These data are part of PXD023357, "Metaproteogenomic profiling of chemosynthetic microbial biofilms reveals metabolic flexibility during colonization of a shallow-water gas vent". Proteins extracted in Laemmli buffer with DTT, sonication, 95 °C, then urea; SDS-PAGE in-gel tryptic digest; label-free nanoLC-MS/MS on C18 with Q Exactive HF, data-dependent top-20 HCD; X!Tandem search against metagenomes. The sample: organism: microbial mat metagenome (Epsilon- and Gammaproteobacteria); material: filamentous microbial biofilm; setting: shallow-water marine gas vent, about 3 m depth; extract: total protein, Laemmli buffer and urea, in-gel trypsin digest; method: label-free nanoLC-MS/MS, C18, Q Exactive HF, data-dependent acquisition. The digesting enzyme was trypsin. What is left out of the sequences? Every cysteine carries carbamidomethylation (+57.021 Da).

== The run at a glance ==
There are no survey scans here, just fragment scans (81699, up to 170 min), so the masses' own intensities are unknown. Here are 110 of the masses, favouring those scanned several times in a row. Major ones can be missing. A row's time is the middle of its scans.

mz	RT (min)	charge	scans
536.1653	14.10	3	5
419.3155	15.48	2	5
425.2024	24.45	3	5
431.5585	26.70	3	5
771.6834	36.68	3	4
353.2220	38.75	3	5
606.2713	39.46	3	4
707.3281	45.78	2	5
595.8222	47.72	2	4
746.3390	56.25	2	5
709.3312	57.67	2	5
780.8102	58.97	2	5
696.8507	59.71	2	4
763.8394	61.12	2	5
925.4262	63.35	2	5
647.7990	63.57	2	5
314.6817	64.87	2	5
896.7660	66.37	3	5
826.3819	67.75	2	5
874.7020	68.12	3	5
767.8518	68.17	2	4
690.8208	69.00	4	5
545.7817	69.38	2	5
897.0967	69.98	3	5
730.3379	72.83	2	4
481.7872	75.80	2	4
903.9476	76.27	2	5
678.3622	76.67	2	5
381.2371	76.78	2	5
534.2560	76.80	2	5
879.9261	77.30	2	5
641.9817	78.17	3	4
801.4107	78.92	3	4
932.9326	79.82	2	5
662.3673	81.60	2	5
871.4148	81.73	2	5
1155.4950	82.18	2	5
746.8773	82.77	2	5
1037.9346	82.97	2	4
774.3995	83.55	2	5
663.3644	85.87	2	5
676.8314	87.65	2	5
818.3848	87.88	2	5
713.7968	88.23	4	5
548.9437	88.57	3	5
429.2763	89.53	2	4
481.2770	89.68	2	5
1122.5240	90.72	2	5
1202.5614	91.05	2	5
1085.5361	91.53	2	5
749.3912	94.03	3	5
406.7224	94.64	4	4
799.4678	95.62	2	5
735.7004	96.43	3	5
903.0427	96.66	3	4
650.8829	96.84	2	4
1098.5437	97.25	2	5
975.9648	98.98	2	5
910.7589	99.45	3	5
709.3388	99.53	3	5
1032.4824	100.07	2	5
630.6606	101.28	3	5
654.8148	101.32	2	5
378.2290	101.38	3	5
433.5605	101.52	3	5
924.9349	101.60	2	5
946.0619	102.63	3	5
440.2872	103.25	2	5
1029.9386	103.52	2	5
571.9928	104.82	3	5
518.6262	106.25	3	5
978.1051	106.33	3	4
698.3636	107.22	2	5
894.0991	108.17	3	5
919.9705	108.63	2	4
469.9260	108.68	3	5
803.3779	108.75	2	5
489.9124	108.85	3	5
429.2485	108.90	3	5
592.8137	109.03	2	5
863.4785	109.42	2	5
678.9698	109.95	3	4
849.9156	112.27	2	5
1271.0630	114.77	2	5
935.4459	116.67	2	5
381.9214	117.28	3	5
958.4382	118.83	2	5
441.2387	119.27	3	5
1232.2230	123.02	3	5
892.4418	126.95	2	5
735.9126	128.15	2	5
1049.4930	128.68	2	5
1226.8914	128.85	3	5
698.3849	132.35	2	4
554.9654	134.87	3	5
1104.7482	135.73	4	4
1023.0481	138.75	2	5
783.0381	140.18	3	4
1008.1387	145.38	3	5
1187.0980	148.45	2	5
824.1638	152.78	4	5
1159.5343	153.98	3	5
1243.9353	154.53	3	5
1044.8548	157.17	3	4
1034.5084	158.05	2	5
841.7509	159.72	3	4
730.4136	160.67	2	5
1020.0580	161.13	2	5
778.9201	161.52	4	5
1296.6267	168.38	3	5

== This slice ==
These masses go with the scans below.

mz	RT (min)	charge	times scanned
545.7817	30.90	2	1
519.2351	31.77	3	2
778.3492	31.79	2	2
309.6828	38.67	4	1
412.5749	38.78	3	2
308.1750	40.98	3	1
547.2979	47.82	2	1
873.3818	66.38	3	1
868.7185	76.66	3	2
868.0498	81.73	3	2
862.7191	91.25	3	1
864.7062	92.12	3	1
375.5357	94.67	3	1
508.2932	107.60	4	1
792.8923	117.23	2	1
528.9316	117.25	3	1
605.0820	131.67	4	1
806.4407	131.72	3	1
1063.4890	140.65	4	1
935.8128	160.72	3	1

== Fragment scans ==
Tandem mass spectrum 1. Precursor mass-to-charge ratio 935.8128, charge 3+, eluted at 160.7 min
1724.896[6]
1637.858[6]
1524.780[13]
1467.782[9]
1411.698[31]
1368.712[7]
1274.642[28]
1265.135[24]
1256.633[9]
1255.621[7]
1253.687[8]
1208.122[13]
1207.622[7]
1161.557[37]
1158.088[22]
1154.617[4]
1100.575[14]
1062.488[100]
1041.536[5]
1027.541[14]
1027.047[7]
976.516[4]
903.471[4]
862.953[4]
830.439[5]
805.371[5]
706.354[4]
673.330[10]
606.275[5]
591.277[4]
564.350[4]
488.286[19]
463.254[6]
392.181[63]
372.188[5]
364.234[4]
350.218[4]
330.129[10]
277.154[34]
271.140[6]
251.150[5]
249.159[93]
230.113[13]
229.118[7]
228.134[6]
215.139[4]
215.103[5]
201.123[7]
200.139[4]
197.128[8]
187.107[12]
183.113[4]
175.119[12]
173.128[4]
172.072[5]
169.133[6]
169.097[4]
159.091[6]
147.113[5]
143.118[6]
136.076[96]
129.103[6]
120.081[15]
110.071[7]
Proposed peptide: YLDVDFTNLSLLHLVPYESFYTR
How sure: secure, 99%
What each peak is:
1724.896[6] <y14>
1637.858[6] <y13>
1524.780[13] <y12>
1467.782[9] <?>
1411.698[31] <y11>
1368.712[7] <?>
1274.642[28] <y10>
1265.135[24] <y21^2>
1256.633[9] <y10-H2O>
1255.621[7] <?>
1253.687[8] <?>
1208.122[13] <y20^2 iso1>
1207.622[7] <y20^2>
1161.557[37] <y9>
1158.088[22] <y19^2>
1154.617[4] <?>
1100.575[14] <y18^2>
1062.488[100] <y8>
1041.536[5] <?>
1027.541[14] <y17^2 iso1>
1027.047[7] <y17^2>
976.516[4] <y16^2>
903.471[4] <?>
862.953[4] <y14^2>
830.439[5] <?>
805.371[5] <?>
706.354[4] <y11^2>
673.330[10] <y5>
606.275[5] <b5>
591.277[4] <?>
564.350[4] <?>
488.286[19] <?>
463.254[6] <?>
392.181[63] <b3>
372.188[5] <?>
364.234[4] <internal LLH>
350.218[4] <internal HLV>
330.129[10] <internal DVD>
277.154[34] <b2>
271.140[6] <?>
251.150[5] <internal LH>
249.159[93] <a2>
230.113[13] <?>
229.118[7] <internal LD>
228.134[6] <internal NL>
215.139[4] <?>
215.103[5] <internal DV>
201.123[7] <internal LS>
200.139[4] <internal NL-CO>
197.128[8] <internal VP>
187.107[12] <internal DV-CO>
183.113[4] <internal LS-H2O>
175.119[12] <y1>
173.128[4] <internal LS-CO>
172.072[5] <?>
169.133[6] <internal VP-CO>
169.097[4] <?>
159.091[6] <?>
147.113[5] <?>
143.118[6] <?>
136.076[96] <imm(Y)>
129.103[6] <?>
120.081[15] <imm(F)>
110.071[7] <imm(H)>

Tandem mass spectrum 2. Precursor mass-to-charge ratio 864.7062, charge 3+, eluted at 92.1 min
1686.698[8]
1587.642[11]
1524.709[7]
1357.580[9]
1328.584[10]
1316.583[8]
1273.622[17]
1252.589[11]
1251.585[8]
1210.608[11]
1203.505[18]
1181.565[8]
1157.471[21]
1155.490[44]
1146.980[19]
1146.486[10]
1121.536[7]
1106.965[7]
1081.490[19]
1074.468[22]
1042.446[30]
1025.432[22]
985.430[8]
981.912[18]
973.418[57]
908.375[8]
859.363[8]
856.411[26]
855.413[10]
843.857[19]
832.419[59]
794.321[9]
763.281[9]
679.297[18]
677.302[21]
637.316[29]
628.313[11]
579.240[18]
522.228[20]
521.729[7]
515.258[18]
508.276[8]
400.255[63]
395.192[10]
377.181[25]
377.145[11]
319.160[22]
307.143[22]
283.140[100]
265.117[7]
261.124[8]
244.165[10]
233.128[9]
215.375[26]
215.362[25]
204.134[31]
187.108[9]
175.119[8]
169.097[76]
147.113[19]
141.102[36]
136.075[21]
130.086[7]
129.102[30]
Proposed peptide: PANPYSFEVDDSIDGGNHGNAQCK
How sure: secure, 99%
What each peak is:
1686.698[8] <y16>
1587.642[11] <y15>
1524.709[7] <?>
1357.580[9] <y13>
1328.584[10] <?>
1316.583[8] <?>
1273.622[17] <?>
1252.589[11] <?>
1251.585[8] <?>
1210.608[11] <?>
1203.505[18] <y22-H2O^2>
1181.565[8] <?>
1157.471[21] <y11>
1155.490[44] <y21^2>
1146.980[19] <y21-NH3^2>
1146.486[10] <y21-H2O^2>
1121.536[7] <?>
1106.965[7] <y20^2>
1081.490[19] <?>
1074.468[22] <?>
1042.446[30] <y10>
1025.432[22] <y19^2>
985.430[8] <y9>
981.912[18] <y18^2>
973.418[57] <?>
908.375[8] <y17^2>
859.363[8] <?>
856.411[26] <?>
855.413[10] <?>
843.857[19] <y16^2>
832.419[59] <?>
794.321[9] <y15^2>
763.281[9] <?>
679.297[18] <y13^2>
677.302[21] <y6>
637.316[29] <?>
628.313[11] <?>
579.240[18] <y11^2>
522.228[20] <?>
521.729[7] <y10^2>
515.258[18] <?>
508.276[8] <?>
400.255[63] <?>
395.192[10] <?>
377.181[25] <?>
377.145[11] <?>
319.160[22] <?>
307.143[22] <y2>
283.140[100] <b3>
265.117[7] <?>
261.124[8] <internal PY>
244.165[10] <?>
233.128[9] <internal PY-CO>
215.375[26] <?>
215.362[25] <?>
204.134[31] <?>
187.108[9] <?>
175.119[8] <?>
169.097[76] <b2>
147.113[19] <y1>
141.102[36] <a2>
136.075[21] <imm(Y)>
130.086[7] <y1-NH3>
129.102[30] <y1-H2O>

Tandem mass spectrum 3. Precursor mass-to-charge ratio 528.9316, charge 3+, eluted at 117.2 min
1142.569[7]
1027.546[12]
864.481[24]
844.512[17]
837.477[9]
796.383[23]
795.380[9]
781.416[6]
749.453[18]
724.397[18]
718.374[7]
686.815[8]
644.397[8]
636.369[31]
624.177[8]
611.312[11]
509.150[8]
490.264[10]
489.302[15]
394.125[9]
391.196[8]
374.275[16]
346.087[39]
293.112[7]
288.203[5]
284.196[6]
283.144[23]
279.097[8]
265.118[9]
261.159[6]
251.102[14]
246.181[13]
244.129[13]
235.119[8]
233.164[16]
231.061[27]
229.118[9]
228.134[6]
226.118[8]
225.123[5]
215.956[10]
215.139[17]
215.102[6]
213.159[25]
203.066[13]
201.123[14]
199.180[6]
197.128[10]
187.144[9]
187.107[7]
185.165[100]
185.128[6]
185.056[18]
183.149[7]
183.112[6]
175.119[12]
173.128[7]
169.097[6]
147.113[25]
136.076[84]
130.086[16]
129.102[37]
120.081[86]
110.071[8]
Proposed peptide: LVDDDYDLFDKVK
How sure: secure, 99%
What each peak is:
1142.569[7] <y9>
1027.546[12] <y8>
864.481[24] <y7>
844.512[17] <?>
837.477[9] <?>
796.383[23] <?>
795.380[9] <?>
781.416[6] <?>
749.453[18] <y6>
724.397[18] <?>
718.374[7] <?>
686.815[8] <y11^2>
644.397[8] <?>
636.369[31] <y5>
624.177[8] <?>
611.312[11] <?>
509.150[8] <internal DDDY>
490.264[10] <internal FDKV>
489.302[15] <y4>
394.125[9] <internal DDY>
391.196[8] <internal FDK>
374.275[16] <y3>
346.087[39] <internal DDD>
293.112[7] <?>
288.203[5] <?>
284.196[6] <?>
283.144[23] <?>
279.097[8] <internal DY>
265.118[9] <?>
261.159[6] <internal LF>
251.102[14] <internal DY-CO>
246.181[13] <y2>
244.129[13] <internal DK>
235.119[8] <?>
233.164[16] <internal LF-CO>
231.061[27] <internal DD>
229.118[9] <internal DL>
228.134[6] <?>
226.118[8] <?>
225.123[5] <?>
215.956[10] <?>
215.139[17] <?>
215.102[6] <internal VD>
213.159[25] <b2>
203.066[13] <internal DD-CO>
201.123[14] <internal DL-CO>
199.180[6] <?>
197.128[10] <?>
187.144[9] <?>
187.107[7] <internal VD-CO>
185.165[100] <a2>
185.128[6] <?>
185.056[18] <?>
183.149[7] <?>
183.112[6] <?>
175.119[12] <?>
173.128[7] <?>
169.097[6] <?>
147.113[25] <y1>
136.076[84] <imm(Y)>
130.086[16] <y1-NH3>
129.102[37] <y1-H2O>
120.081[86] <imm(F)>
110.071[8] <?>

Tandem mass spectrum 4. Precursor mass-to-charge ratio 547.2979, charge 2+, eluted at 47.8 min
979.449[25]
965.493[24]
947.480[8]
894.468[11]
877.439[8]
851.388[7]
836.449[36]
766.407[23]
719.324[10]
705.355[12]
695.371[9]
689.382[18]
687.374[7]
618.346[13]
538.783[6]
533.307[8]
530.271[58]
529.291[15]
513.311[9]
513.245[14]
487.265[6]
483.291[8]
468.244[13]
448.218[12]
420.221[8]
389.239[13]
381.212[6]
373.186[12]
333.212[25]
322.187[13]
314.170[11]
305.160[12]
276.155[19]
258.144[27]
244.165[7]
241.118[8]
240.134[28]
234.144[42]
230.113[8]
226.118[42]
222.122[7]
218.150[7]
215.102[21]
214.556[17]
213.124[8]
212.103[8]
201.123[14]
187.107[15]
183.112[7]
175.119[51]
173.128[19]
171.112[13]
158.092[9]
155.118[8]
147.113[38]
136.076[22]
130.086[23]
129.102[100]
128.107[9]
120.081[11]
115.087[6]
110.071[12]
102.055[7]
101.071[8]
Proposed peptide: KEFAASAIEK
How sure: secure, 99%
What each peak is:
979.449[25] <?>
965.493[24] <y9>
947.480[8] <b9>
894.468[11] <?>
877.439[8] <?>
851.388[7] <?>
836.449[36] <y8>
766.407[23] <?>
719.324[10] <?>
705.355[12] <b7>
695.371[9] <?>
689.382[18] <y7>
687.374[7] <?>
618.346[13] <y6>
538.783[6] <precursor-NH3^2>
533.307[8] <?>
530.271[58] <?>
529.291[15] <?>
513.311[9] <?>
513.245[14] <?>
487.265[6] <?>
483.291[8] <?>
468.244[13] <?>
448.218[12] <?>
420.221[8] <?>
389.239[13] <y3>
381.212[6] <?>
373.186[12] <?>
333.212[25] <?>
322.187[13] <?>
314.170[11] <internal AIE>
305.160[12] <?>
276.155[19] <y2>
258.144[27] <b2>
244.165[7] <?>
241.118[8] <b2-NH3>
240.134[28] <b2-H2O>
234.144[42] <?>
230.113[8] <internal AAS>
226.118[42] <?>
222.122[7] <?>
218.150[7] <?>
215.102[21] <?>
214.556[17] <?>
213.124[8] <?>
212.103[8] <internal AAS-H2O>
201.123[14] <?>
187.107[15] <?>
183.112[7] <?>
175.119[51] <?>
173.128[19] <?>
171.112[13] <?>
158.092[9] <?>
155.118[8] <?>
147.113[38] <y1>
136.076[22] <?>
130.086[23] <y1-NH3>
129.102[100] <y1-H2O>
128.107[9] <?>
120.081[11] <imm(F)>
115.087[6] <?>
110.071[12] <?>
102.055[7] <imm(E)>
101.071[8] <?>

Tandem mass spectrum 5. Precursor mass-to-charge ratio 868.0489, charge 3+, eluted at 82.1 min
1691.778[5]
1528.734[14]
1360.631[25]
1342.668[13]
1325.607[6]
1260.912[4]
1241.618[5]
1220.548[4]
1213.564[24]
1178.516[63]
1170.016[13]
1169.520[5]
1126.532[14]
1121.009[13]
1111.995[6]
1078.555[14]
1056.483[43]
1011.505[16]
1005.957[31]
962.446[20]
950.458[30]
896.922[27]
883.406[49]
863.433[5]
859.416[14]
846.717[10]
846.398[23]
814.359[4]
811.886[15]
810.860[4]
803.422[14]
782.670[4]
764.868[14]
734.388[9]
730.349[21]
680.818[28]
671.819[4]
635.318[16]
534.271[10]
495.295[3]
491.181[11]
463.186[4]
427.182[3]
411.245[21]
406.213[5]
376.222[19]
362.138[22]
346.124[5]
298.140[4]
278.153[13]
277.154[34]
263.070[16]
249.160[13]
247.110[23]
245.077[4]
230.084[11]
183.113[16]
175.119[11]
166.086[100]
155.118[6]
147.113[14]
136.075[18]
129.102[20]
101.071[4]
Proposed peptide: VM[Oxidation]DETSMTYGETYKSEVTGAQMK
How sure: secure, 99%
What each peak is:
1691.778[5] <y15>
1528.734[14] <y14>
1360.631[25] <?>
1342.668[13] <y12>
1325.607[6] <?>
1260.912[4] <?>
1241.618[5] <y11>
1220.548[4] <?>
1213.564[24] <?>
1178.516[63] <y21^2>
1170.016[13] <y21-NH3^2>
1169.520[5] <y21-H2O^2>
1126.532[14] <?>
1121.009[13] <y20^2>
1111.995[6] <y20-H2O^2>
1078.555[14] <y10>
1056.483[43] <y19^2>
1011.505[16] <?>
1005.957[31] <y18^2>
962.446[20] <y17^2>
950.458[30] <y9>
896.922[27] <y16^2>
883.406[49] <?>
863.433[5] <y8>
859.416[14] <?>
846.717[10] <precursor-CH4SO^3>
846.398[23] <y15^2>
814.359[4] <?>
811.886[15] <?>
810.860[4] <?>
803.422[14] <?>
782.670[4] <?>
764.868[14] <y14^2>
734.388[9] <y7>
730.349[21] <?>
680.818[28] <?>
671.819[4] <?>
635.318[16] <y6>
534.271[10] <y5>
495.295[3] <?>
491.181[11] <b4>
463.186[4] <a4>
427.182[3] <b4-CH4SO>
411.245[21] <?>
406.213[5] <y3>
376.222[19] <?>
362.138[22] <b3>
346.124[5] <internal DET>
298.140[4] <b3-CH4SO>
278.153[13] <y2>
277.154[34] <?>
263.070[16] <internal M[Oxidation]D>
249.160[13] <?>
247.110[23] <b2>
245.077[4] <internal DE>
230.084[11] <?>
183.113[16] <b2-CH4SO>
175.119[11] <?>
166.086[100] <?>
155.118[6] <?>
147.113[14] <y1>
136.075[18] <imm(Y)>
129.102[20] <y1-H2O>
101.071[4] <imm(Q)>

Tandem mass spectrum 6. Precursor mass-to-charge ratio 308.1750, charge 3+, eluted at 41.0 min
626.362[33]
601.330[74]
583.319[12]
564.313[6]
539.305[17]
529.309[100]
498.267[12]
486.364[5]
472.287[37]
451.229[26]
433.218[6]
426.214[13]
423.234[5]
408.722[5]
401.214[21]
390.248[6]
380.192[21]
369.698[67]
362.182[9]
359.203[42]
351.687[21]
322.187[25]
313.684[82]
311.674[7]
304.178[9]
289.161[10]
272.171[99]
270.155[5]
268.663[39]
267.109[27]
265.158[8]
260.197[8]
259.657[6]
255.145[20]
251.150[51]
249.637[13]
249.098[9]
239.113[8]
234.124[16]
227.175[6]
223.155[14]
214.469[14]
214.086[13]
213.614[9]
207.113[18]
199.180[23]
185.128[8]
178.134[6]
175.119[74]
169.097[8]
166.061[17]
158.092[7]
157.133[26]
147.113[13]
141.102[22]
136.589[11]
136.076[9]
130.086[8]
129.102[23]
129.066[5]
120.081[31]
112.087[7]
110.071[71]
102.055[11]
Proposed peptide: APGAPKPER
How sure: favoured, 80%
Next best: APGAPKEPR, outside chance, 5%
The order of two neighbouring residues is in doubt.
What each peak is for the first candidate:
626.362[33] <y5>
601.330[74] <?>
583.319[12] <?>
564.313[6] <?>
539.305[17] <?>
529.309[100] <y4>
498.267[12] <?>
486.364[5] <?>
472.287[37] <?>
451.229[26] <?>
433.218[6] <?>
426.214[13] <?>
423.234[5] <?>
408.722[5] <?>
401.214[21] <y3>
390.248[6] <?>
380.192[21] <?>
369.698[67] <?>
362.182[9] <?>
359.203[42] <?>
351.687[21] <?>
322.187[25] <?>
313.684[82] <y5^2>
311.674[7] <?>
304.178[9] <?>
289.161[10] <?>
272.171[99] <?>
270.155[5] <?>
268.663[39] <?>
267.109[27] <?>
265.158[8] <y4^2>
260.197[8] <?>
259.657[6] <?>
255.145[20] <?>
251.150[51] <?>
249.637[13] <?>
249.098[9] <?>
239.113[8] <?>
234.124[16] <?>
227.175[6] <?>
223.155[14] <?>
214.469[14] <?>
214.086[13] <?>
213.614[9] <?>
207.113[18] <?>
199.180[23] <?>
185.128[8] <?>
178.134[6] <?>
175.119[74] <y1>
169.097[8] <b2>
166.061[17] <?>
158.092[7] <y1-NH3>
157.133[26] <?>
147.113[13] <?>
141.102[22] <a2>
136.589[11] <?>
136.076[9] <?>
130.086[8] <?>
129.102[23] <?>
129.066[5] <?>
120.081[31] <?>
112.087[7] <imm(R-NH3)>
110.071[71] <?>
102.055[11] <imm(E)>

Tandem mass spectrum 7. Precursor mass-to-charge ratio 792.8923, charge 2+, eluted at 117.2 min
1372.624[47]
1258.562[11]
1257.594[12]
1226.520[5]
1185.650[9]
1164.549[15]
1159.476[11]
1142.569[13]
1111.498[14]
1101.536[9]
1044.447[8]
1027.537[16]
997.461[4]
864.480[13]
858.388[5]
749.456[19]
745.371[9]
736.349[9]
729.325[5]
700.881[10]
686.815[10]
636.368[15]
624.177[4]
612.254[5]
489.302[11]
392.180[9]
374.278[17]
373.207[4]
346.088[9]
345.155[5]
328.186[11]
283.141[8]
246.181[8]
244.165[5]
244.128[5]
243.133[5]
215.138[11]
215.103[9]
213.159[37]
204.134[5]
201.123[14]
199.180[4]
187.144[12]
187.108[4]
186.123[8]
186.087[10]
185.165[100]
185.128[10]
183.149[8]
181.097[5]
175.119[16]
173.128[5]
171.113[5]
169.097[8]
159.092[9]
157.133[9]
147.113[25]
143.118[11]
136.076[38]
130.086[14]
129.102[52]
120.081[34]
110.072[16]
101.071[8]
The same neutral mass as scan 3, at another charge and at about the same time. Shared peaks include that scan's y3, y4, y5, y6, y7, y8, y9 and y11^2.
Proposed peptide: LVDDDYDLFDKVK
How sure: secure, 99%
What each peak is:
1372.624[47] <y11>
1258.562[11] <?>
1257.594[12] <y10>
1226.520[5] <?>
1185.650[9] <?>
1164.549[15] <?>
1159.476[11] <?>
1142.569[13] <y9>
1111.498[14] <?>
1101.536[9] <?>
1044.447[8] <?>
1027.537[16] <y8>
997.461[4] <?>
864.480[13] <y7>
858.388[5] <?>
749.456[19] <y6>
745.371[9] <?>
736.349[9] <y12^2>
729.325[5] <?>
700.881[10] <?>
686.815[10] <y11^2>
636.368[15] <y5>
624.177[4] <?>
612.254[5] <?>
489.302[11] <y4>
392.180[9] <internal YDL>
374.278[17] <y3>
373.207[4] <?>
346.088[9] <internal DDD>
345.155[5] <?>
328.186[11] <b3>
283.141[8] <?>
246.181[8] <y2>
244.165[5] <?>
244.128[5] <internal DK>
243.133[5] <?>
215.138[11] <?>
215.103[9] <?>
213.159[37] <b2>
204.134[5] <?>
201.123[14] <?>
199.180[4] <?>
187.144[12] <?>
187.108[4] <?>
186.123[8] <?>
186.087[10] <?>
185.165[100] <a2>
185.128[10] <?>
183.149[8] <?>
181.097[5] <?>
175.119[16] <?>
173.128[5] <?>
171.113[5] <?>
169.097[8] <?>
159.092[9] <?>
157.133[9] <?>
147.113[25] <y1>
143.118[11] <?>
136.076[38] <imm(Y)>
130.086[14] <y1-NH3>
129.102[52] <y1-H2O>
120.081[34] <imm(F)>
110.072[16] <?>
101.071[8] <?>
Likely co-fragmented peptide: VDIVDGEFVGCYGR/2 at m/z 793.37, with y1 175.12, b2 215.10, y5 612.25, y7 858.39, y9 1044.45, y10 1159.48

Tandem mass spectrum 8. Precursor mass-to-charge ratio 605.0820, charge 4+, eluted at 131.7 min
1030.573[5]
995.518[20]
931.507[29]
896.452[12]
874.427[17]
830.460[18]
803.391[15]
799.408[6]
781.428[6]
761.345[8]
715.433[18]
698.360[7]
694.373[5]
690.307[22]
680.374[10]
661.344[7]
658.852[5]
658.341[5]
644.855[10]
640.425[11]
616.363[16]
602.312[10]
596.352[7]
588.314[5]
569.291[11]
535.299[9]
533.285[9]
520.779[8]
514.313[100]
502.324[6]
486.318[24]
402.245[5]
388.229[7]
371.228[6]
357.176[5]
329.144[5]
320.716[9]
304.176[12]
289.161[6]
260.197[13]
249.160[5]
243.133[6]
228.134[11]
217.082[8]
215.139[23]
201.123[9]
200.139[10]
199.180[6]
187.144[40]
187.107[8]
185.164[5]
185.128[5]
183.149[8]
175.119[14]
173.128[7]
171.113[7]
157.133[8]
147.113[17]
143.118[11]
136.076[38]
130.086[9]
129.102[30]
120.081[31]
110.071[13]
Proposed peptide: RFPIPGKEDYIAVTDVNLEIK
How sure: secure, 99%
What each peak is:
1030.573[5] <y9>
995.518[20] <?>
931.507[29] <y8>
896.452[12] <?>
874.427[17] <?>
830.460[18] <y7>
803.391[15] <?>
799.408[6] <?>
781.428[6] <?>
761.345[8] <?>
715.433[18] <y6>
698.360[7] <?>
694.373[5] <b12^2>
690.307[22] <internal PGKEDY>
680.374[10] <y12-H2O^2>
661.344[7] <?>
658.852[5] <b11^2>
658.341[5] <?>
644.855[10] <?>
640.425[11] <?>
616.363[16] <y5>
602.312[10] <b10^2>
596.352[7] <?>
588.314[5] <?>
569.291[11] <?>
535.299[9] <?>
533.285[9] <?>
520.779[8] <b9^2>
514.313[100] <b4>
502.324[6] <y4>
486.318[24] <a4>
402.245[5] <?>
388.229[7] <?>
371.228[6] <y3-H2O>
357.176[5] <internal NLE>
329.144[5] <internal DVN>
320.716[9] <?>
304.176[12] <b2>
289.161[6] <?>
260.197[13] <y2>
249.160[5] <?>
243.133[6] <internal LE>
228.134[11] <internal NL>
217.082[8] <internal TD>
215.139[23] <internal LE-CO>
201.123[9] <internal VT>
200.139[10] <internal NL-CO>
199.180[6] <?>
187.144[40] <?>
187.107[8] <?>
185.164[5] <?>
185.128[5] <internal IA>
183.149[8] <?>
175.119[14] <?>
173.128[7] <internal VT-CO>
171.113[7] <internal AV>
157.133[8] <internal IA-CO>
147.113[17] <y1>
143.118[11] <internal AV-CO>
136.076[38] <imm(Y)>
130.086[9] <y1-NH3>
129.102[30] <y1-H2O>
120.081[31] <imm(F)>
110.071[13] <?>

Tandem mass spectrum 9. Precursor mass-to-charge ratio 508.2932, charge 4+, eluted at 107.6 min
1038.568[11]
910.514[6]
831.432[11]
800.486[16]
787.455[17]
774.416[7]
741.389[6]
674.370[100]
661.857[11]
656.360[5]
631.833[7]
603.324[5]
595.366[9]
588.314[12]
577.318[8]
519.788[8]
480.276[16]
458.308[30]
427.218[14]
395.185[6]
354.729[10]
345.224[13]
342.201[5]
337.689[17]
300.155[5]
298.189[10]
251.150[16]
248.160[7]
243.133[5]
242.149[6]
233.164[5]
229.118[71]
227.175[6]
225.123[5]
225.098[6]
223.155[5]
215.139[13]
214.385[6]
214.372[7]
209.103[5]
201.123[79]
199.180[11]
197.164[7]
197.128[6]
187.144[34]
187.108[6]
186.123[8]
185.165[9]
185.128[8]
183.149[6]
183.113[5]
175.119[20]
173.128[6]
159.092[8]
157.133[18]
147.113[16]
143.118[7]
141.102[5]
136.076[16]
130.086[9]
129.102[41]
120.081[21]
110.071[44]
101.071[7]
Proposed peptide: KLLQSVVSHGASDLHLVAR
How sure: secure, 99%
What each peak is:
1038.568[11] <y10>
910.514[6] <y8>
831.432[11] <?>
800.486[16] <?>
787.455[17] <?>
774.416[7] <y15^2>
741.389[6] <?>
674.370[100] <?>
661.857[11] <b13^2>
656.360[5] <?>
631.833[7] <y12^2>
603.324[5] <?>
595.366[9] <y5>
588.314[12] <y11^2>
577.318[8] <?>
519.788[8] <y10^2>
480.276[16] <?>
458.308[30] <y4>
427.218[14] <?>
395.185[6] <?>
354.729[10] <y6^2>
345.224[13] <y3>
342.201[5] <?>
337.689[17] <?>
300.155[5] <?>
298.189[10] <y5^2>
251.150[16] <?>
248.160[7] <?>
243.133[5] <?>
242.149[6] <?>
233.164[5] <b4-H2O^2>
229.118[71] <?>
227.175[6] <?>
225.123[5] <?>
225.098[6] <?>
223.155[5] <?>
215.139[13] <?>
214.385[6] <?>
214.372[7] <?>
209.103[5] <?>
201.123[79] <?>
199.180[11] <?>
197.164[7] <?>
197.128[6] <?>
187.144[34] <?>
187.108[6] <?>
186.123[8] <?>
185.165[9] <?>
185.128[8] <?>
183.149[6] <?>
183.113[5] <?>
175.119[20] <y1>
173.128[6] <?>
159.092[8] <?>
157.133[18] <?>
147.113[16] <?>
143.118[7] <?>
141.102[5] <?>
136.076[16] <?>
130.086[9] <?>
129.102[41] <?>
120.081[21] <?>
110.071[44] <imm(H)>
101.071[7] <imm(Q)>

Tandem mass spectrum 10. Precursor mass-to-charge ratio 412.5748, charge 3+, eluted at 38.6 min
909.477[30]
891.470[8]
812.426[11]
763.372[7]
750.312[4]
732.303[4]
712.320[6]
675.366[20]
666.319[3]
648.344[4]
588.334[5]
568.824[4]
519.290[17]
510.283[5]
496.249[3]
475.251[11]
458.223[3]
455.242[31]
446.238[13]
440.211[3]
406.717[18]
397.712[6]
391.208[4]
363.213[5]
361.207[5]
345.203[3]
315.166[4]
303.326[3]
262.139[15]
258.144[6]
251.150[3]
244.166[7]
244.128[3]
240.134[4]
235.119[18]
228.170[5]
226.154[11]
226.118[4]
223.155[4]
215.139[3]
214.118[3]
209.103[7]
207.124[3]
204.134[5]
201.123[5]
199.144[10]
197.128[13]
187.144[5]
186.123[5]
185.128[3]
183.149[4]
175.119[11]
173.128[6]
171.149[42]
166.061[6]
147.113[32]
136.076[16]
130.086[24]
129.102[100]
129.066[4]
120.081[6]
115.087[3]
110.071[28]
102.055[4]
Proposed peptide: VVKPHSINVDK
How sure: secure, 99%
What each peak is:
909.477[30] <y8>
891.470[8] <y8-H2O>
812.426[11] <y7>
763.372[7] <?>
750.312[4] <?>
732.303[4] <?>
712.320[6] <?>
675.366[20] <y6>
666.319[3] <?>
648.344[4] <internal PHSINV>
588.334[5] <y5>
568.824[4] <y10^2>
519.290[17] <y9^2>
510.283[5] <y9-H2O^2>
496.249[3] <?>
475.251[11] <y4>
458.223[3] <y4-NH3>
455.242[31] <y8^2>
446.238[13] <y8-H2O^2>
440.211[3] <?>
406.717[18] <y7^2>
397.712[6] <y7-H2O^2>
391.208[4] <?>
363.213[5] <internal KPH>
361.207[5] <y3>
345.203[3] <?>
315.166[4] <internal SIN>
303.326[3] <?>
262.139[15] <y2>
258.144[6] <?>
251.150[3] <?>
244.166[7] <?>
244.128[3] <y2-H2O>
240.134[4] <?>
235.119[18] <internal PH>
228.170[5] <internal VK>
226.154[11] <internal KP>
226.118[4] <?>
223.155[4] <?>
215.139[3] <?>
214.118[3] <internal NV>
209.103[7] <?>
207.124[3] <internal PH-CO>
204.134[5] <b4-NH3^2>
201.123[5] <internal SI>
199.144[10] <b2>
197.128[13] <?>
187.144[5] <?>
186.123[5] <internal NV-CO>
185.128[3] <?>
183.149[4] <?>
175.119[11] <?>
173.128[6] <internal SI-CO>
171.149[42] <a2>
166.061[6] <?>
147.113[32] <y1>
136.076[16] <?>
130.086[24] <y1-NH3>
129.102[100] <y1-H2O>
129.066[4] <?>
120.081[6] <?>
115.087[3] <?>
110.071[28] <imm(H)>
102.055[4] <?>

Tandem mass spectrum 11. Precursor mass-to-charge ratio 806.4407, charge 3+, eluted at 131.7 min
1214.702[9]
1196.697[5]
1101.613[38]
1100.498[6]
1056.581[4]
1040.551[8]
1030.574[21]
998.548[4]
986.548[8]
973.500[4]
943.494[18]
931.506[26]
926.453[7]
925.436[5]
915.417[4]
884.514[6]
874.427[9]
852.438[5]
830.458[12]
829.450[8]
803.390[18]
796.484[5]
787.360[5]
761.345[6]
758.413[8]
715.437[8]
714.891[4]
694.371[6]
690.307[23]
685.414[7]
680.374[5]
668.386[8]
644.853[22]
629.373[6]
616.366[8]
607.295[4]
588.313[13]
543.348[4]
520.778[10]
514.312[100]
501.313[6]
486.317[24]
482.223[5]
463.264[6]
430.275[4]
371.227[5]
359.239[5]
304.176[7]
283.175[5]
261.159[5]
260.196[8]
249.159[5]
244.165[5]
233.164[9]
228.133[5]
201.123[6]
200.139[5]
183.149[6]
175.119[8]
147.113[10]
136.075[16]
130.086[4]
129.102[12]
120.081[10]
The same neutral mass as scan 8, at another charge and at about the same time. Shared peaks include that scan's b12^2, y1, y2, y5, y6, y7, y8 and y9.
Proposed peptide: RFPIPGKEDYIAVTDVNLEIK
How sure: secure, 99%
What each peak is:
1214.702[9] <y11>
1196.697[5] <y11-H2O>
1101.613[38] <y10>
1100.498[6] <?>
1056.581[4] <?>
1040.551[8] <b9>
1030.574[21] <y9>
998.548[4] <?>
986.548[8] <?>
973.500[4] <?>
943.494[18] <y17-H2O^2>
931.506[26] <y8>
926.453[7] <?>
925.436[5] <?>
915.417[4] <?>
884.514[6] <?>
874.427[9] <?>
852.438[5] <?>
830.458[12] <y7>
829.450[8] <?>
803.390[18] <?>
796.484[5] <b7>
787.360[5] <?>
761.345[6] <?>
758.413[8] <?>
715.437[8] <y6>
714.891[4] <?>
694.371[6] <b12^2>
690.307[23] <internal PGKEDY>
685.414[7] <?>
680.374[5] <y12-H2O^2>
668.386[8] <b6>
644.853[22] <?>
629.373[6] <?>
616.366[8] <y5>
607.295[4] <?>
588.313[13] <?>
543.348[4] <?>
520.778[10] <b9^2>
514.312[100] <b4>
501.313[6] <?>
486.317[24] <a4>
482.223[5] <?>
463.264[6] <b8^2>
430.275[4] <?>
371.227[5] <y3-H2O>
359.239[5] <?>
304.176[7] <b2>
283.175[5] <internal PGK>
261.159[5] <?>
260.196[8] <y2>
249.159[5] <?>
244.165[5] <?>
233.164[9] <?>
228.133[5] <internal NL>
201.123[6] <internal VT>
200.139[5] <internal NL-CO>
183.149[6] <?>
175.119[8] <?>
147.113[10] <y1>
136.075[16] <imm(Y)>
130.086[4] <y1-NH3>
129.102[12] <y1-H2O>
120.081[10] <imm(F)>

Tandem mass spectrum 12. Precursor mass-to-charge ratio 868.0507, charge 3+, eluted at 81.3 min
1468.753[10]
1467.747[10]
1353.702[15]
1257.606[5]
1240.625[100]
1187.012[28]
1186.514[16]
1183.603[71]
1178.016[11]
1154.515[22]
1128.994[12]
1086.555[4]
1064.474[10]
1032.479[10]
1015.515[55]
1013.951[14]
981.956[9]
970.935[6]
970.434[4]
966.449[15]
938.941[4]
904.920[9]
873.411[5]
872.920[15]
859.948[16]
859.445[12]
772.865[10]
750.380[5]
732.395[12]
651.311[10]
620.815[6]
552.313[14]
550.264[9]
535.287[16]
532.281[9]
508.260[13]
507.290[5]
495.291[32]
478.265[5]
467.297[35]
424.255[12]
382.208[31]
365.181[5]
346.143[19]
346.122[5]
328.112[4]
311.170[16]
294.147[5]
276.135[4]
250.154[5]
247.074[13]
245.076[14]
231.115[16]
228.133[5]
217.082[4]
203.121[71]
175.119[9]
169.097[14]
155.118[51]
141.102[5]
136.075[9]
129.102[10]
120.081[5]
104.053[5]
Proposed peptide: VMDETSMTYGETYKSEVTGAQM[Oxidation]K
How sure: secure, 99%
What each peak is:
1468.753[10] <?>
1467.747[10] <?>
1353.702[15] <?>
1257.606[5] <y11>
1240.625[100] <?>
1187.012[28] <y21^2 iso1>
1186.514[16] <y21^2>
1183.603[71] <?>
1178.016[11] <?>
1154.515[22] <y21-CH4SO^2>
1128.994[12] <y20^2>
1086.555[4] <?>
1064.474[10] <y19^2>
1032.479[10] <y19-CH4SO^2>
1015.515[55] <?>
1013.951[14] <y18^2>
981.956[9] <y18-CH4SO^2>
970.935[6] <y17^2 iso1>
970.434[4] <y17^2>
966.449[15] <y9>
938.941[4] <?>
904.920[9] <y16^2>
873.411[5] <?>
872.920[15] <y16-CH4SO^2>
859.948[16] <?>
859.445[12] <?>
772.865[10] <y14^2>
750.380[5] <y7>
732.395[12] <?>
651.311[10] <y6>
620.815[6] <?>
552.313[14] <?>
550.264[9] <y5>
535.287[16] <?>
532.281[9] <?>
508.260[13] <?>
507.290[5] <?>
495.291[32] <?>
478.265[5] <?>
467.297[35] <?>
424.255[12] <?>
382.208[31] <?>
365.181[5] <?>
346.143[19] <b3>
346.122[5] <internal DET>
328.112[4] <internal DET-H2O>
311.170[16] <?>
294.147[5] <y2>
276.135[4] <y2-H2O>
250.154[5] <?>
247.074[13] <?>
245.076[14] <?>
231.115[16] <b2>
228.133[5] <?>
217.082[4] <?>
203.121[71] <a2>
175.119[9] <?>
169.097[14] <?>
155.118[51] <?>
141.102[5] <?>
136.075[9] <imm(Y)>
129.102[10] <y1-H2O>
120.081[5] <?>
104.053[5] <imm(M)>

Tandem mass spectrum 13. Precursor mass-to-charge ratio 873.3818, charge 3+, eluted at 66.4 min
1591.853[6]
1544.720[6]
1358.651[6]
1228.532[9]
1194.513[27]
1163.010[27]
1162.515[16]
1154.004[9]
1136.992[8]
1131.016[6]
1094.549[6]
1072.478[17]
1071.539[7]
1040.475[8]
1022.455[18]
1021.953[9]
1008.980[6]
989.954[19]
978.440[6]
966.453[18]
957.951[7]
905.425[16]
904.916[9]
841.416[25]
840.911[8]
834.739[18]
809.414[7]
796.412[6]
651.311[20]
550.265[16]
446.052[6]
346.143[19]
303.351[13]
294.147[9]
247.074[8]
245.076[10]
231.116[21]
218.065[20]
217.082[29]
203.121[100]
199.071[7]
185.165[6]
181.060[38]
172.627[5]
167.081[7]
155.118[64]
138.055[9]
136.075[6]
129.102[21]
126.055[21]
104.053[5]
Compared with scan 12, the neutral mass is about 15.99 Da heavier. The peaks in common include that scan's b2, b3, y2, y5, y6, y9 and y16^2. Shifted by that mass, divided by the ion's charge: that scan's y17^2 to 978.44, y18^2 to 1021.95, y19^2 to 1072.48, y20^2 to 1136.99, y21^2 to 1194.51.
Proposed peptide: VMDETSM[Oxidation]TYGETYKSEVTGAQM[Oxidation]K
How sure: secure, 99%
What each peak is:
1591.853[6] <?>
1544.720[6] <y14>
1358.651[6] <y12>
1228.532[9] <?>
1194.513[27] <y21^2>
1163.010[27] <y21-CH4SO^2 iso1>
1162.515[16] <y21-CH4SO^2>
1154.004[9] <?>
1136.992[8] <y20^2>
1131.016[6] <?>
1094.549[6] <y10>
1072.478[17] <y19^2>
1071.539[7] <?>
1040.475[8] <y19-CH4SO^2>
1022.455[18] <y18^2 iso1>
1021.953[9] <y18^2>
1008.980[6] <?>
989.954[19] <y18-CH4SO^2>
978.440[6] <y17^2>
966.453[18] <y9>
957.951[7] <?>
905.425[16] <y16^2 iso1>
904.916[9] <y16^2>
841.416[25] <?>
840.911[8] <?>
834.739[18] <?>
809.414[7] <?>
796.412[6] <?>
651.311[20] <y6>
550.265[16] <y5>
446.052[6] <?>
346.143[19] <b3>
303.351[13] <?>
294.147[9] <y2>
247.074[8] <internal MD>
245.076[10] <internal DE>
231.116[21] <b2>
218.065[20] <?>
217.082[29] <internal SE>
203.121[100] <a2>
199.071[7] <internal SE-H2O>
185.165[6] <?>
181.060[38] <?>
172.627[5] <?>
167.081[7] <?>
155.118[64] <?>
138.055[9] <?>
136.075[6] <imm(Y)>
129.102[21] <y1-H2O>
126.055[21] <?>
104.053[5] <imm(M)>

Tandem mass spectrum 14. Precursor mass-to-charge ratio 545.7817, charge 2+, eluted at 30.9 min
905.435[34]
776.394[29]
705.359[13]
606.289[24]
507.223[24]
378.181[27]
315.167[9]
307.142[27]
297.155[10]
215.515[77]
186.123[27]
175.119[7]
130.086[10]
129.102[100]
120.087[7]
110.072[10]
Proposed peptide: GKEAVVEACK
How sure: secure, 99%
What each peak is:
905.435[34] <y8>
776.394[29] <y7>
705.359[13] <y6>
606.289[24] <y5>
507.223[24] <y4>
378.181[27] <y3>
315.167[9] <b3>
307.142[27] <y2>
297.155[10] <b3-H2O>
215.515[77] <?>
186.123[27] <b2>
175.119[7] <?>
130.086[10] <y1-NH3>
129.102[100] <y1-H2O>
120.087[7] <?>
110.072[10] <?>

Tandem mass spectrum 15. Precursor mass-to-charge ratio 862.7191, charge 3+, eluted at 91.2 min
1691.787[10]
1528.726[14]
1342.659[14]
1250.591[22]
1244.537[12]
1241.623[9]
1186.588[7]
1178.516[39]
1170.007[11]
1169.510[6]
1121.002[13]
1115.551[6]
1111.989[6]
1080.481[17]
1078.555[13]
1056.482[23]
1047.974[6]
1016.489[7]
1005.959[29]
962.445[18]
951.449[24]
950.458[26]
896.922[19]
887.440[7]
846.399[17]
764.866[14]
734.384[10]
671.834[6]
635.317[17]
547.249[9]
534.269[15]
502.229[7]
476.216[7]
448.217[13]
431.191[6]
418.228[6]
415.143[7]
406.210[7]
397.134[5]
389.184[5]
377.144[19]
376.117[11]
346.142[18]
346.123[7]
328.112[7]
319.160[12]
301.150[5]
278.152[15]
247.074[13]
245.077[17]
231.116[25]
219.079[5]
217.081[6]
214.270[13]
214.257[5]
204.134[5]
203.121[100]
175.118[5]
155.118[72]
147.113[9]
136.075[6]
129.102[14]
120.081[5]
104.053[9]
Compared with scan 5, the neutral mass is about 15.99 Da lighter. Shared peaks include scan 5's y15, y15^2, y16^2, y17^2, y18^2, y19^2, y20^2 and y21^2. Moved by the same mass: that scan's b2 to 231.12, b3 to 346.14.
Proposed peptide: VMDETSMTYGETYKSEVTGAQMK
How sure: secure, 99%
What each peak is:
1691.787[10] <y15>
1528.726[14] <y14>
1342.659[14] <y12>
1250.591[22] <?>
1244.537[12] <?>
1241.623[9] <y11>
1186.588[7] <?>
1178.516[39] <y21^2>
1170.007[11] <y21-NH3^2>
1169.510[6] <y21-H2O^2>
1121.002[13] <y20^2>
1115.551[6] <?>
1111.989[6] <y20-H2O^2>
1080.481[17] <?>
1078.555[13] <y10>
1056.482[23] <y19^2>
1047.974[6] <y19-NH3^2>
1016.489[7] <?>
1005.959[29] <y18^2>
962.445[18] <y17^2>
951.449[24] <?>
950.458[26] <y9>
896.922[19] <y16^2>
887.440[7] <?>
846.399[17] <y15^2>
764.866[14] <y14^2>
734.384[10] <y7>
671.834[6] <y12^2>
635.317[17] <y6>
547.249[9] <?>
534.269[15] <y5>
502.229[7] <?>
476.216[7] <?>
448.217[13] <?>
431.191[6] <?>
418.228[6] <?>
415.143[7] <?>
406.210[7] <y3>
397.134[5] <?>
389.184[5] <y3-NH3>
377.144[19] <?>
376.117[11] <internal MDE>
346.142[18] <b3>
346.123[7] <internal DET>
328.112[7] <internal DET-H2O>
319.160[12] <?>
301.150[5] <?>
278.152[15] <y2>
247.074[13] <internal MD>
245.077[17] <internal DE>
231.116[25] <b2>
219.079[5] <internal SM>
217.081[6] <internal SE>
214.270[13] <?>
214.257[5] <?>
204.134[5] <?>
203.121[100] <a2>
175.118[5] <?>
155.118[72] <?>
147.113[9] <y1>
136.075[6] <imm(Y)>
129.102[14] <y1-H2O>
120.081[5] <?>
104.053[9] <imm(M)>

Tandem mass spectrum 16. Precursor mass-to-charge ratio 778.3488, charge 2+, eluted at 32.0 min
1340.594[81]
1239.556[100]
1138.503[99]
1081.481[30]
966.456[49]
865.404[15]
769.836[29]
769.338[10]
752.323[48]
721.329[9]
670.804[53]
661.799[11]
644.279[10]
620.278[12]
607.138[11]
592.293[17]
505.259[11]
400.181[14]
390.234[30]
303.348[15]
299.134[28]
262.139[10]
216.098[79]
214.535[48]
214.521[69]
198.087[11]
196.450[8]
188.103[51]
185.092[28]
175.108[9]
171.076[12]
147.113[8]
Proposed peptide: NTTTGDTLCSDKDK
How sure: secure, 99%
What each peak is:
1340.594[81] <y12>
1239.556[100] <y11>
1138.503[99] <y10>
1081.481[30] <y9>
966.456[49] <y8>
865.404[15] <y7>
769.836[29] <precursor-NH3^2>
769.338[10] <precursor-H2O^2>
752.323[48] <y6>
721.329[9] <y13^2>
670.804[53] <y12^2>
661.799[11] <y12-H2O^2>
644.279[10] <?>
620.278[12] <y11^2>
607.138[11] <?>
592.293[17] <y5>
505.259[11] <y4>
400.181[14] <b4-H2O>
390.234[30] <y3>
303.348[15] <?>
299.134[28] <b3-H2O>
262.139[10] <y2>
216.098[79] <b2>
214.535[48] <?>
214.521[69] <?>
198.087[11] <b2-H2O>
196.450[8] <?>
188.103[51] <a2>
185.092[28] <?>
175.108[9] <?>
171.076[12] <?>
147.113[8] <y1>

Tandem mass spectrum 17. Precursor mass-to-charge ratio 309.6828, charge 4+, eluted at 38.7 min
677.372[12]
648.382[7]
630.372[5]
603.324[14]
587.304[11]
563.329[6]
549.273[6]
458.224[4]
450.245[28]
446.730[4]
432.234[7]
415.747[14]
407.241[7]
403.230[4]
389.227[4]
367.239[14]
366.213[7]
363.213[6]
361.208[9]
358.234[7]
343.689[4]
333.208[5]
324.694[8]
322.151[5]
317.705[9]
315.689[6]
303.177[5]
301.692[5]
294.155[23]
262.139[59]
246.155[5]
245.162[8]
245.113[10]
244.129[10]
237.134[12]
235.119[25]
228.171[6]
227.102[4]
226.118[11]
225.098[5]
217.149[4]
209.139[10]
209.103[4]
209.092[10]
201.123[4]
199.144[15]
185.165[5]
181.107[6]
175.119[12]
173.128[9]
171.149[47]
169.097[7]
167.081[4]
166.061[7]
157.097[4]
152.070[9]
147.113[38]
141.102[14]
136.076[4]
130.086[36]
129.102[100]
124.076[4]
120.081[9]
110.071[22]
Same neutral mass as scan 10, in a different charge state and at about the same time. The peaks in common include scan 10's b2, y1, y2 and y3.
Proposed peptide: VVKPHSINVDK
How sure: secure, 98%
What each peak is:
677.372[12] <?>
648.382[7] <b6>
630.372[5] <b6-H2O>
603.324[14] <?>
587.304[11] <?>
563.329[6] <?>
549.273[6] <internal PHSIN>
458.224[4] <y4-NH3>
450.245[28] <internal KPHS>
446.730[4] <y8-NH3^2>
432.234[7] <?>
415.747[14] <?>
407.241[7] <?>
403.230[4] <?>
389.227[4] <?>
367.239[14] <?>
366.213[7] <?>
363.213[6] <internal KPH>
361.208[9] <y3>
358.234[7] <?>
343.689[4] <?>
333.208[5] <?>
324.694[8] <b6^2>
322.151[5] <internal PHS>
317.705[9] <?>
315.689[6] <b6-H2O^2>
303.177[5] <?>
301.692[5] <?>
294.155[23] <?>
262.139[59] <y2>
246.155[5] <?>
245.162[8] <?>
245.113[10] <y2-NH3>
244.129[10] <y2-H2O>
237.134[12] <?>
235.119[25] <?>
228.171[6] <?>
227.102[4] <?>
226.118[11] <?>
225.098[5] <?>
217.149[4] <?>
209.139[10] <?>
209.103[4] <?>
209.092[10] <?>
201.123[4] <?>
199.144[15] <b2>
185.165[5] <?>
181.107[6] <y3^2>
175.119[12] <?>
173.128[9] <?>
171.149[47] <a2>
169.097[7] <?>
167.081[4] <?>
166.061[7] <?>
157.097[4] <?>
152.070[9] <?>
147.113[38] <y1>
141.102[14] <?>
136.076[4] <?>
130.086[36] <y1-NH3>
129.102[100] <y1-H2O>
124.076[4] <?>
120.081[9] <?>
110.071[22] <imm(H)>

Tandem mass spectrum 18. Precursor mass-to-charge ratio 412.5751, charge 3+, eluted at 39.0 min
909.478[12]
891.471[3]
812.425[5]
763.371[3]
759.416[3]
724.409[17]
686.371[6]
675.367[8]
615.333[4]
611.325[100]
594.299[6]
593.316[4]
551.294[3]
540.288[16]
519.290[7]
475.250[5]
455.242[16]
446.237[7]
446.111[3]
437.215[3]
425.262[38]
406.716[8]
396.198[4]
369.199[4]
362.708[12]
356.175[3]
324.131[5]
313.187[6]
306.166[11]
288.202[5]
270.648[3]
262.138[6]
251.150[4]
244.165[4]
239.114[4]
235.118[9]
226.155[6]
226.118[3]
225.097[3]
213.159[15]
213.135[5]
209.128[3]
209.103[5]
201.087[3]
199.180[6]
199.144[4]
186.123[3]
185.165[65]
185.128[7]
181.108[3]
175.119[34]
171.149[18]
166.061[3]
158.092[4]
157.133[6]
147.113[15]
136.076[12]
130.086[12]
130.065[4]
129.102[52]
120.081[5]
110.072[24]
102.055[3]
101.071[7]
Same precursor as scan 10 and at about the same time. Shared peaks include scan 10's y2, y4, y6, y7, y7^2, y8, y8^2 and y9^2.
Proposed peptide: VVKPHSINVDK
How sure: secure, 99%
What each peak is:
909.478[12] <y8>
891.471[3] <y8-H2O>
812.425[5] <y7>
763.371[3] <?>
759.416[3] <?>
724.409[17] <?>
686.371[6] <?>
675.367[8] <y6>
615.333[4] <?>
611.325[100] <?>
594.299[6] <?>
593.316[4] <?>
551.294[3] <?>
540.288[16] <?>
519.290[7] <y9^2>
475.250[5] <y4>
455.242[16] <y8^2>
446.237[7] <y8-H2O^2>
446.111[3] <?>
437.215[3] <?>
425.262[38] <?>
406.716[8] <y7^2>
396.198[4] <?>
369.199[4] <?>
362.708[12] <?>
356.175[3] <?>
324.131[5] <?>
313.187[6] <?>
306.166[11] <?>
288.202[5] <?>
270.648[3] <?>
262.138[6] <y2>
251.150[4] <?>
244.165[4] <?>
239.114[4] <?>
235.118[9] <?>
226.155[6] <?>
226.118[3] <?>
225.097[3] <?>
213.159[15] <?>
213.135[5] <?>
209.128[3] <?>
209.103[5] <?>
201.087[3] <?>
199.180[6] <?>
199.144[4] <b2>
186.123[3] <?>
185.165[65] <?>
185.128[7] <?>
181.108[3] <y3^2>
175.119[34] <?>
171.149[18] <a2>
166.061[3] <?>
158.092[4] <?>
157.133[6] <?>
147.113[15] <y1>
136.076[12] <?>
130.086[12] <y1-NH3>
130.065[4] <?>
129.102[52] <y1-H2O>
120.081[5] <?>
110.072[24] <imm(H)>
102.055[3] <?>
101.071[7] <?>

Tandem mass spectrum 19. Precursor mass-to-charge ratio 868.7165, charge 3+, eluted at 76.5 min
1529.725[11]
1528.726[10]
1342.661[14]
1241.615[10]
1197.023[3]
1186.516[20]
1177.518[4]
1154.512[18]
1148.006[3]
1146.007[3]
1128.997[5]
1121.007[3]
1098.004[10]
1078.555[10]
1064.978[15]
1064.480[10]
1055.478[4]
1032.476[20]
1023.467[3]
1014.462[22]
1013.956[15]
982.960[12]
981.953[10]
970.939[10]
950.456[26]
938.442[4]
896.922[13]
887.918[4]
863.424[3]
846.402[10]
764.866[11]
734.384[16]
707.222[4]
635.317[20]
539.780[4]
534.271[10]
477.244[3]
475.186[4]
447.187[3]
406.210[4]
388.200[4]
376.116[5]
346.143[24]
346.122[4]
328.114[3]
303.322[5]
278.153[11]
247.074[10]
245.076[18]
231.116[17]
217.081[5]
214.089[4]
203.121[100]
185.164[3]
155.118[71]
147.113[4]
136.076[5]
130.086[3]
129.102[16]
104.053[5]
Proposed peptide: VMDETSM[Oxidation]TYGETYKSEVTGAQMK picked at isotope +2
How sure: secure, 99%
What each peak is:
1529.725[11] <y14 iso1>
1528.726[10] <y14>
1342.661[14] <y12>
1241.615[10] <y11>
1197.023[3] <?>
1186.516[20] <y21^2>
1177.518[4] <y21-H2O^2>
1154.512[18] <y21-CH4SO^2>
1148.006[3] <?>
1146.007[3] <?>
1128.997[5] <y20^2>
1121.007[3] <?>
1098.004[10] <?>
1078.555[10] <y10>
1064.978[15] <y19^2 iso1>
1064.480[10] <y19^2>
1055.478[4] <y19-H2O^2>
1032.476[20] <y19-CH4SO^2>
1023.467[3] <?>
1014.462[22] <y18^2 iso1>
1013.956[15] <y18^2>
982.960[12] <?>
981.953[10] <y18-CH4SO^2>
970.939[10] <?>
950.456[26] <y9>
938.442[4] <?>
896.922[13] <y16^2>
887.918[4] <y16-H2O^2>
863.424[3] <y8>
846.402[10] <y15^2>
764.866[11] <y14^2>
734.384[16] <y7>
707.222[4] <?>
635.317[20] <y6>
539.780[4] <y10^2>
534.271[10] <y5>
477.244[3] <y4>
475.186[4] <b4>
447.187[3] <a4>
406.210[4] <y3>
388.200[4] <y3-H2O>
376.116[5] <internal MDE>
346.143[24] <b3>
346.122[4] <internal DET>
328.114[3] <internal DET-H2O>
303.322[5] <?>
278.153[11] <y2>
247.074[10] <internal MD>
245.076[18] <internal DE>
231.116[17] <b2>
217.081[5] <internal SE>
214.089[4] <?>
203.121[100] <a2>
185.164[3] <?>
155.118[71] <?>
147.113[4] <y1>
136.076[5] <imm(Y)>
130.086[3] <y1-NH3>
129.102[16] <y1-H2O>
104.053[5] <imm(M)>

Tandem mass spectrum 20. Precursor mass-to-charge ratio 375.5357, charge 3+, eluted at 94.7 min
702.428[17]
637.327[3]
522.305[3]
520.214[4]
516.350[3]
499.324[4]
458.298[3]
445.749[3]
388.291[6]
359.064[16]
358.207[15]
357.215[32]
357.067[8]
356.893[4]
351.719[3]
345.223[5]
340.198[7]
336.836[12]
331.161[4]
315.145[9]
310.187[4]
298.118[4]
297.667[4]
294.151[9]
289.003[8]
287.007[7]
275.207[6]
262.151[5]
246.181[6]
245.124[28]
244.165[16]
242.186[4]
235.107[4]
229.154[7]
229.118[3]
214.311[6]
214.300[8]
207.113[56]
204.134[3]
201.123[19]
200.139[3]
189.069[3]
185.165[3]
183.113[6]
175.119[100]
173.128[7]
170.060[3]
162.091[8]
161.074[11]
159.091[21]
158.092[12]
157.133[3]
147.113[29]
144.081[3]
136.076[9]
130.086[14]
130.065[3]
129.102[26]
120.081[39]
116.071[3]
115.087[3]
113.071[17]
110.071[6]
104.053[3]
Proposed peptide: SFGMWQLKK
How sure: secure, 99%
What each peak is:
702.428[17] <y5>
637.327[3] <?>
522.305[3] <?>
520.214[4] <?>
516.350[3] <y4>
499.324[4] <y4-NH3>
458.298[3] <?>
445.749[3] <y7^2>
388.291[6] <y3>
359.064[16] <?>
358.207[15] <?>
357.215[32] <?>
357.067[8] <?>
356.893[4] <?>
351.719[3] <y5^2>
345.223[5] <?>
340.198[7] <?>
336.836[12] <?>
331.161[4] <?>
315.145[9] <?>
310.187[4] <?>
298.118[4] <?>
297.667[4] <?>
294.151[9] <?>
289.003[8] <?>
287.007[7] <?>
275.207[6] <y2>
262.151[5] <?>
246.181[6] <?>
245.124[28] <?>
244.165[16] <?>
242.186[4] <?>
235.107[4] <b2>
229.154[7] <?>
229.118[3] <?>
214.311[6] <?>
214.300[8] <?>
207.113[56] <a2>
204.134[3] <?>
201.123[19] <?>
200.139[3] <?>
189.069[3] <?>
185.165[3] <?>
183.113[6] <?>
175.119[100] <?>
173.128[7] <?>
170.060[3] <?>
162.091[8] <?>
161.074[11] <?>
159.091[21] <imm(W)>
158.092[12] <?>
157.133[3] <?>
147.113[29] <y1>
144.081[3] <?>
136.076[9] <?>
130.086[14] <y1-NH3>
130.065[3] <?>
129.102[26] <y1-H2O>
120.081[39] <imm(F)>
116.071[3] <?>
115.087[3] <?>
113.071[17] <?>
110.071[6] <?>
104.053[3] <imm(M)>

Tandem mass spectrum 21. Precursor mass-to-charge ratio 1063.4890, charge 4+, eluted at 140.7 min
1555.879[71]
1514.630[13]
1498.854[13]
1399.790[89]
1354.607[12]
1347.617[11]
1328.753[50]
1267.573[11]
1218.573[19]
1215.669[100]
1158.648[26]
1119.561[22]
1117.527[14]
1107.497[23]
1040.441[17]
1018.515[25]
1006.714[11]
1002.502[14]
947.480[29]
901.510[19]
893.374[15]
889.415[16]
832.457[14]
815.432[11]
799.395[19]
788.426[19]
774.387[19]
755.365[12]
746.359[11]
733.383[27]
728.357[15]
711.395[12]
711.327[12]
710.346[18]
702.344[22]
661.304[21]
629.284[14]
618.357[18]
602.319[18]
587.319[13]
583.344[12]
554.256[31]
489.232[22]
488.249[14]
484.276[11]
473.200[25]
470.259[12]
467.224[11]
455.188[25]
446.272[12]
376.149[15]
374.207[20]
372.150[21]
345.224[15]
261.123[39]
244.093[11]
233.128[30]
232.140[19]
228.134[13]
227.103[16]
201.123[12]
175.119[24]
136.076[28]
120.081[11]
Proposed peptide: LDPYLNVDPGTMSPFEHGEVFVTDDGAETDLDLGHYER
How sure: probable, 90%
What each peak is:
1555.879[71] <?>
1514.630[13] <?>
1498.854[13] <?>
1399.790[89] <?>
1354.607[12] <?>
1347.617[11] <y11>
1328.753[50] <?>
1267.573[11] <?>
1218.573[19] <y10>
1215.669[100] <?>
1158.648[26] <?>
1119.561[22] <?>
1117.527[14] <y9>
1107.497[23] <?>
1040.441[17] <?>
1018.515[25] <?>
1006.714[11] <?>
1002.502[14] <y8>
947.480[29] <?>
901.510[19] <?>
893.374[15] <?>
889.415[16] <y7>
832.457[14] <?>
815.432[11] <b7>
799.395[19] <?>
788.426[19] <?>
774.387[19] <y6>
755.365[12] <?>
746.359[11] <?>
733.383[27] <?>
728.357[15] <?>
711.395[12] <?>
711.327[12] <?>
710.346[18] <?>
702.344[22] <?>
661.304[21] <y5>
629.284[14] <?>
618.357[18] <?>
602.319[18] <b5>
587.319[13] <?>
583.344[12] <?>
554.256[31] <?>
489.232[22] <b4>
488.249[14] <?>
484.276[11] <?>
473.200[25] <?>
470.259[12] <?>
467.224[11] <y3>
455.188[25] <?>
446.272[12] <?>
376.149[15] <?>
374.207[20] <?>
372.150[21] <?>
345.224[15] <?>
261.123[39] <?>
244.093[11] <?>
233.128[30] <?>
232.140[19] <?>
228.134[13] <?>
227.103[16] <?>
201.123[12] <a2>
175.119[24] <y1>
136.076[28] <imm(Y)>
120.081[11] <imm(F)>

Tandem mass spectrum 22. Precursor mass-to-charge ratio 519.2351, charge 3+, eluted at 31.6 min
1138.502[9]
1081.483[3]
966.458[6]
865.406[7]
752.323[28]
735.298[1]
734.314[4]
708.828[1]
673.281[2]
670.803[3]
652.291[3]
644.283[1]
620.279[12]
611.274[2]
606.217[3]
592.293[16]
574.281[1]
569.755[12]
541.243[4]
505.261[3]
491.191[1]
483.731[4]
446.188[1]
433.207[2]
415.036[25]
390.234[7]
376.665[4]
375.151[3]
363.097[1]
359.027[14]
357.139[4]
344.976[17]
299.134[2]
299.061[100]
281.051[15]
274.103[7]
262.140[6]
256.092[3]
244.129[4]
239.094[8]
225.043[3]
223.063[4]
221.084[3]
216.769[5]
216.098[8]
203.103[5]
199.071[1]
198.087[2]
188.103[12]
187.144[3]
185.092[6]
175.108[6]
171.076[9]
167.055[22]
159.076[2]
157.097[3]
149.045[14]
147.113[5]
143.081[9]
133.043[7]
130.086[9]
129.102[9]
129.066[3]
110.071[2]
Same neutral mass as scan 16, in a different charge state and at about the same time. Shared peaks include that scan's y5, y6, y7, y8, y9, y10, y11^2 and y12^2.
Proposed peptide: NTTTGDTLCSDKDK
How sure: secure, 99%
What each peak is:
1138.502[9] <y10>
1081.483[3] <y9>
966.458[6] <y8>
865.406[7] <y7>
752.323[28] <y6>
735.298[1] <y6-NH3>
734.314[4] <y6-H2O>
708.828[1] <?>
673.281[2] <b7-H2O>
670.803[3] <y12^2>
652.291[3] <?>
644.283[1] <?>
620.279[12] <y11^2>
611.274[2] <y11-H2O^2>
606.217[3] <?>
592.293[16] <y5>
574.281[1] <y5-H2O>
569.755[12] <y10^2>
541.243[4] <y9^2>
505.261[3] <y4>
491.191[1] <internal CSDK>
483.731[4] <y8^2>
446.188[1] <internal SDKD>
433.207[2] <y7^2>
415.036[25] <?>
390.234[7] <y3>
376.665[4] <y6^2>
375.151[3] <internal TTGD>
363.097[1] <internal CSD>
359.027[14] <?>
357.139[4] <?>
344.976[17] <?>
299.134[2] <b3-H2O>
299.061[100] <?>
281.051[15] <?>
274.103[7] <internal TGD>
262.140[6] <y2>
256.092[3] <internal TGD-H2O>
244.129[4] <y2-H2O>
239.094[8] <?>
225.043[3] <?>
223.063[4] <?>
221.084[3] <?>
216.769[5] <?>
216.098[8] <b2>
203.103[5] <?>
199.071[1] <b2-NH3>
198.087[2] <b2-H2O>
188.103[12] <a2>
187.144[3] <?>
185.092[6] <?>
175.108[6] <?>
171.076[9] <?>
167.055[22] <?>
159.076[2] <?>
157.097[3] <?>
149.045[14] <?>
147.113[5] <y1>
143.081[9] <?>
133.043[7] <imm(C(cam))>
130.086[9] <y1-NH3>
129.102[9] <y1-H2O>
129.066[3] <?>
110.071[2] <?>

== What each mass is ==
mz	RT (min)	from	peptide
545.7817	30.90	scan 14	GKEAVVEACK
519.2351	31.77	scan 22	NTTTGDTLCSDKDK
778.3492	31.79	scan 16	NTTTGDTLCSDKDK
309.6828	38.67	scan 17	VVKPHSINVDK
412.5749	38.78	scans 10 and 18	VVKPHSINVDK
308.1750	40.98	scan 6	APGAPKPER (uncertain)
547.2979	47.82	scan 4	KEFAASAIEK
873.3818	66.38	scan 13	VMDETSM[Oxidation]TYGETYKSEVTGAQM[Oxidation]K
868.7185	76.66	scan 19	VMDETSM[Oxidation]TYGETYKSEVTGAQMK picked at isotope +2
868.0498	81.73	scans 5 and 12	VM[Oxidation]DETSMTYGETYKSEVTGAQMK
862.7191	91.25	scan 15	VMDETSMTYGETYKSEVTGAQMK
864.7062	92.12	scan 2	PANPYSFEVDDSIDGGNHGNAQCK
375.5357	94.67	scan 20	SFGMWQLKK
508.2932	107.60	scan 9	KLLQSVVSHGASDLHLVAR
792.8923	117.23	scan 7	LVDDDYDLFDKVK
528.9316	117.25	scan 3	LVDDDYDLFDKVK
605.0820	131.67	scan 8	RFPIPGKEDYIAVTDVNLEIK
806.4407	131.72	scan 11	RFPIPGKEDYIAVTDVNLEIK
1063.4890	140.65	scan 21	LDPYLNVDPGTMSPFEHGEVFVTDDGAETDLDLGHYER
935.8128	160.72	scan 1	YLDVDFTNLSLLHLVPYESFYTR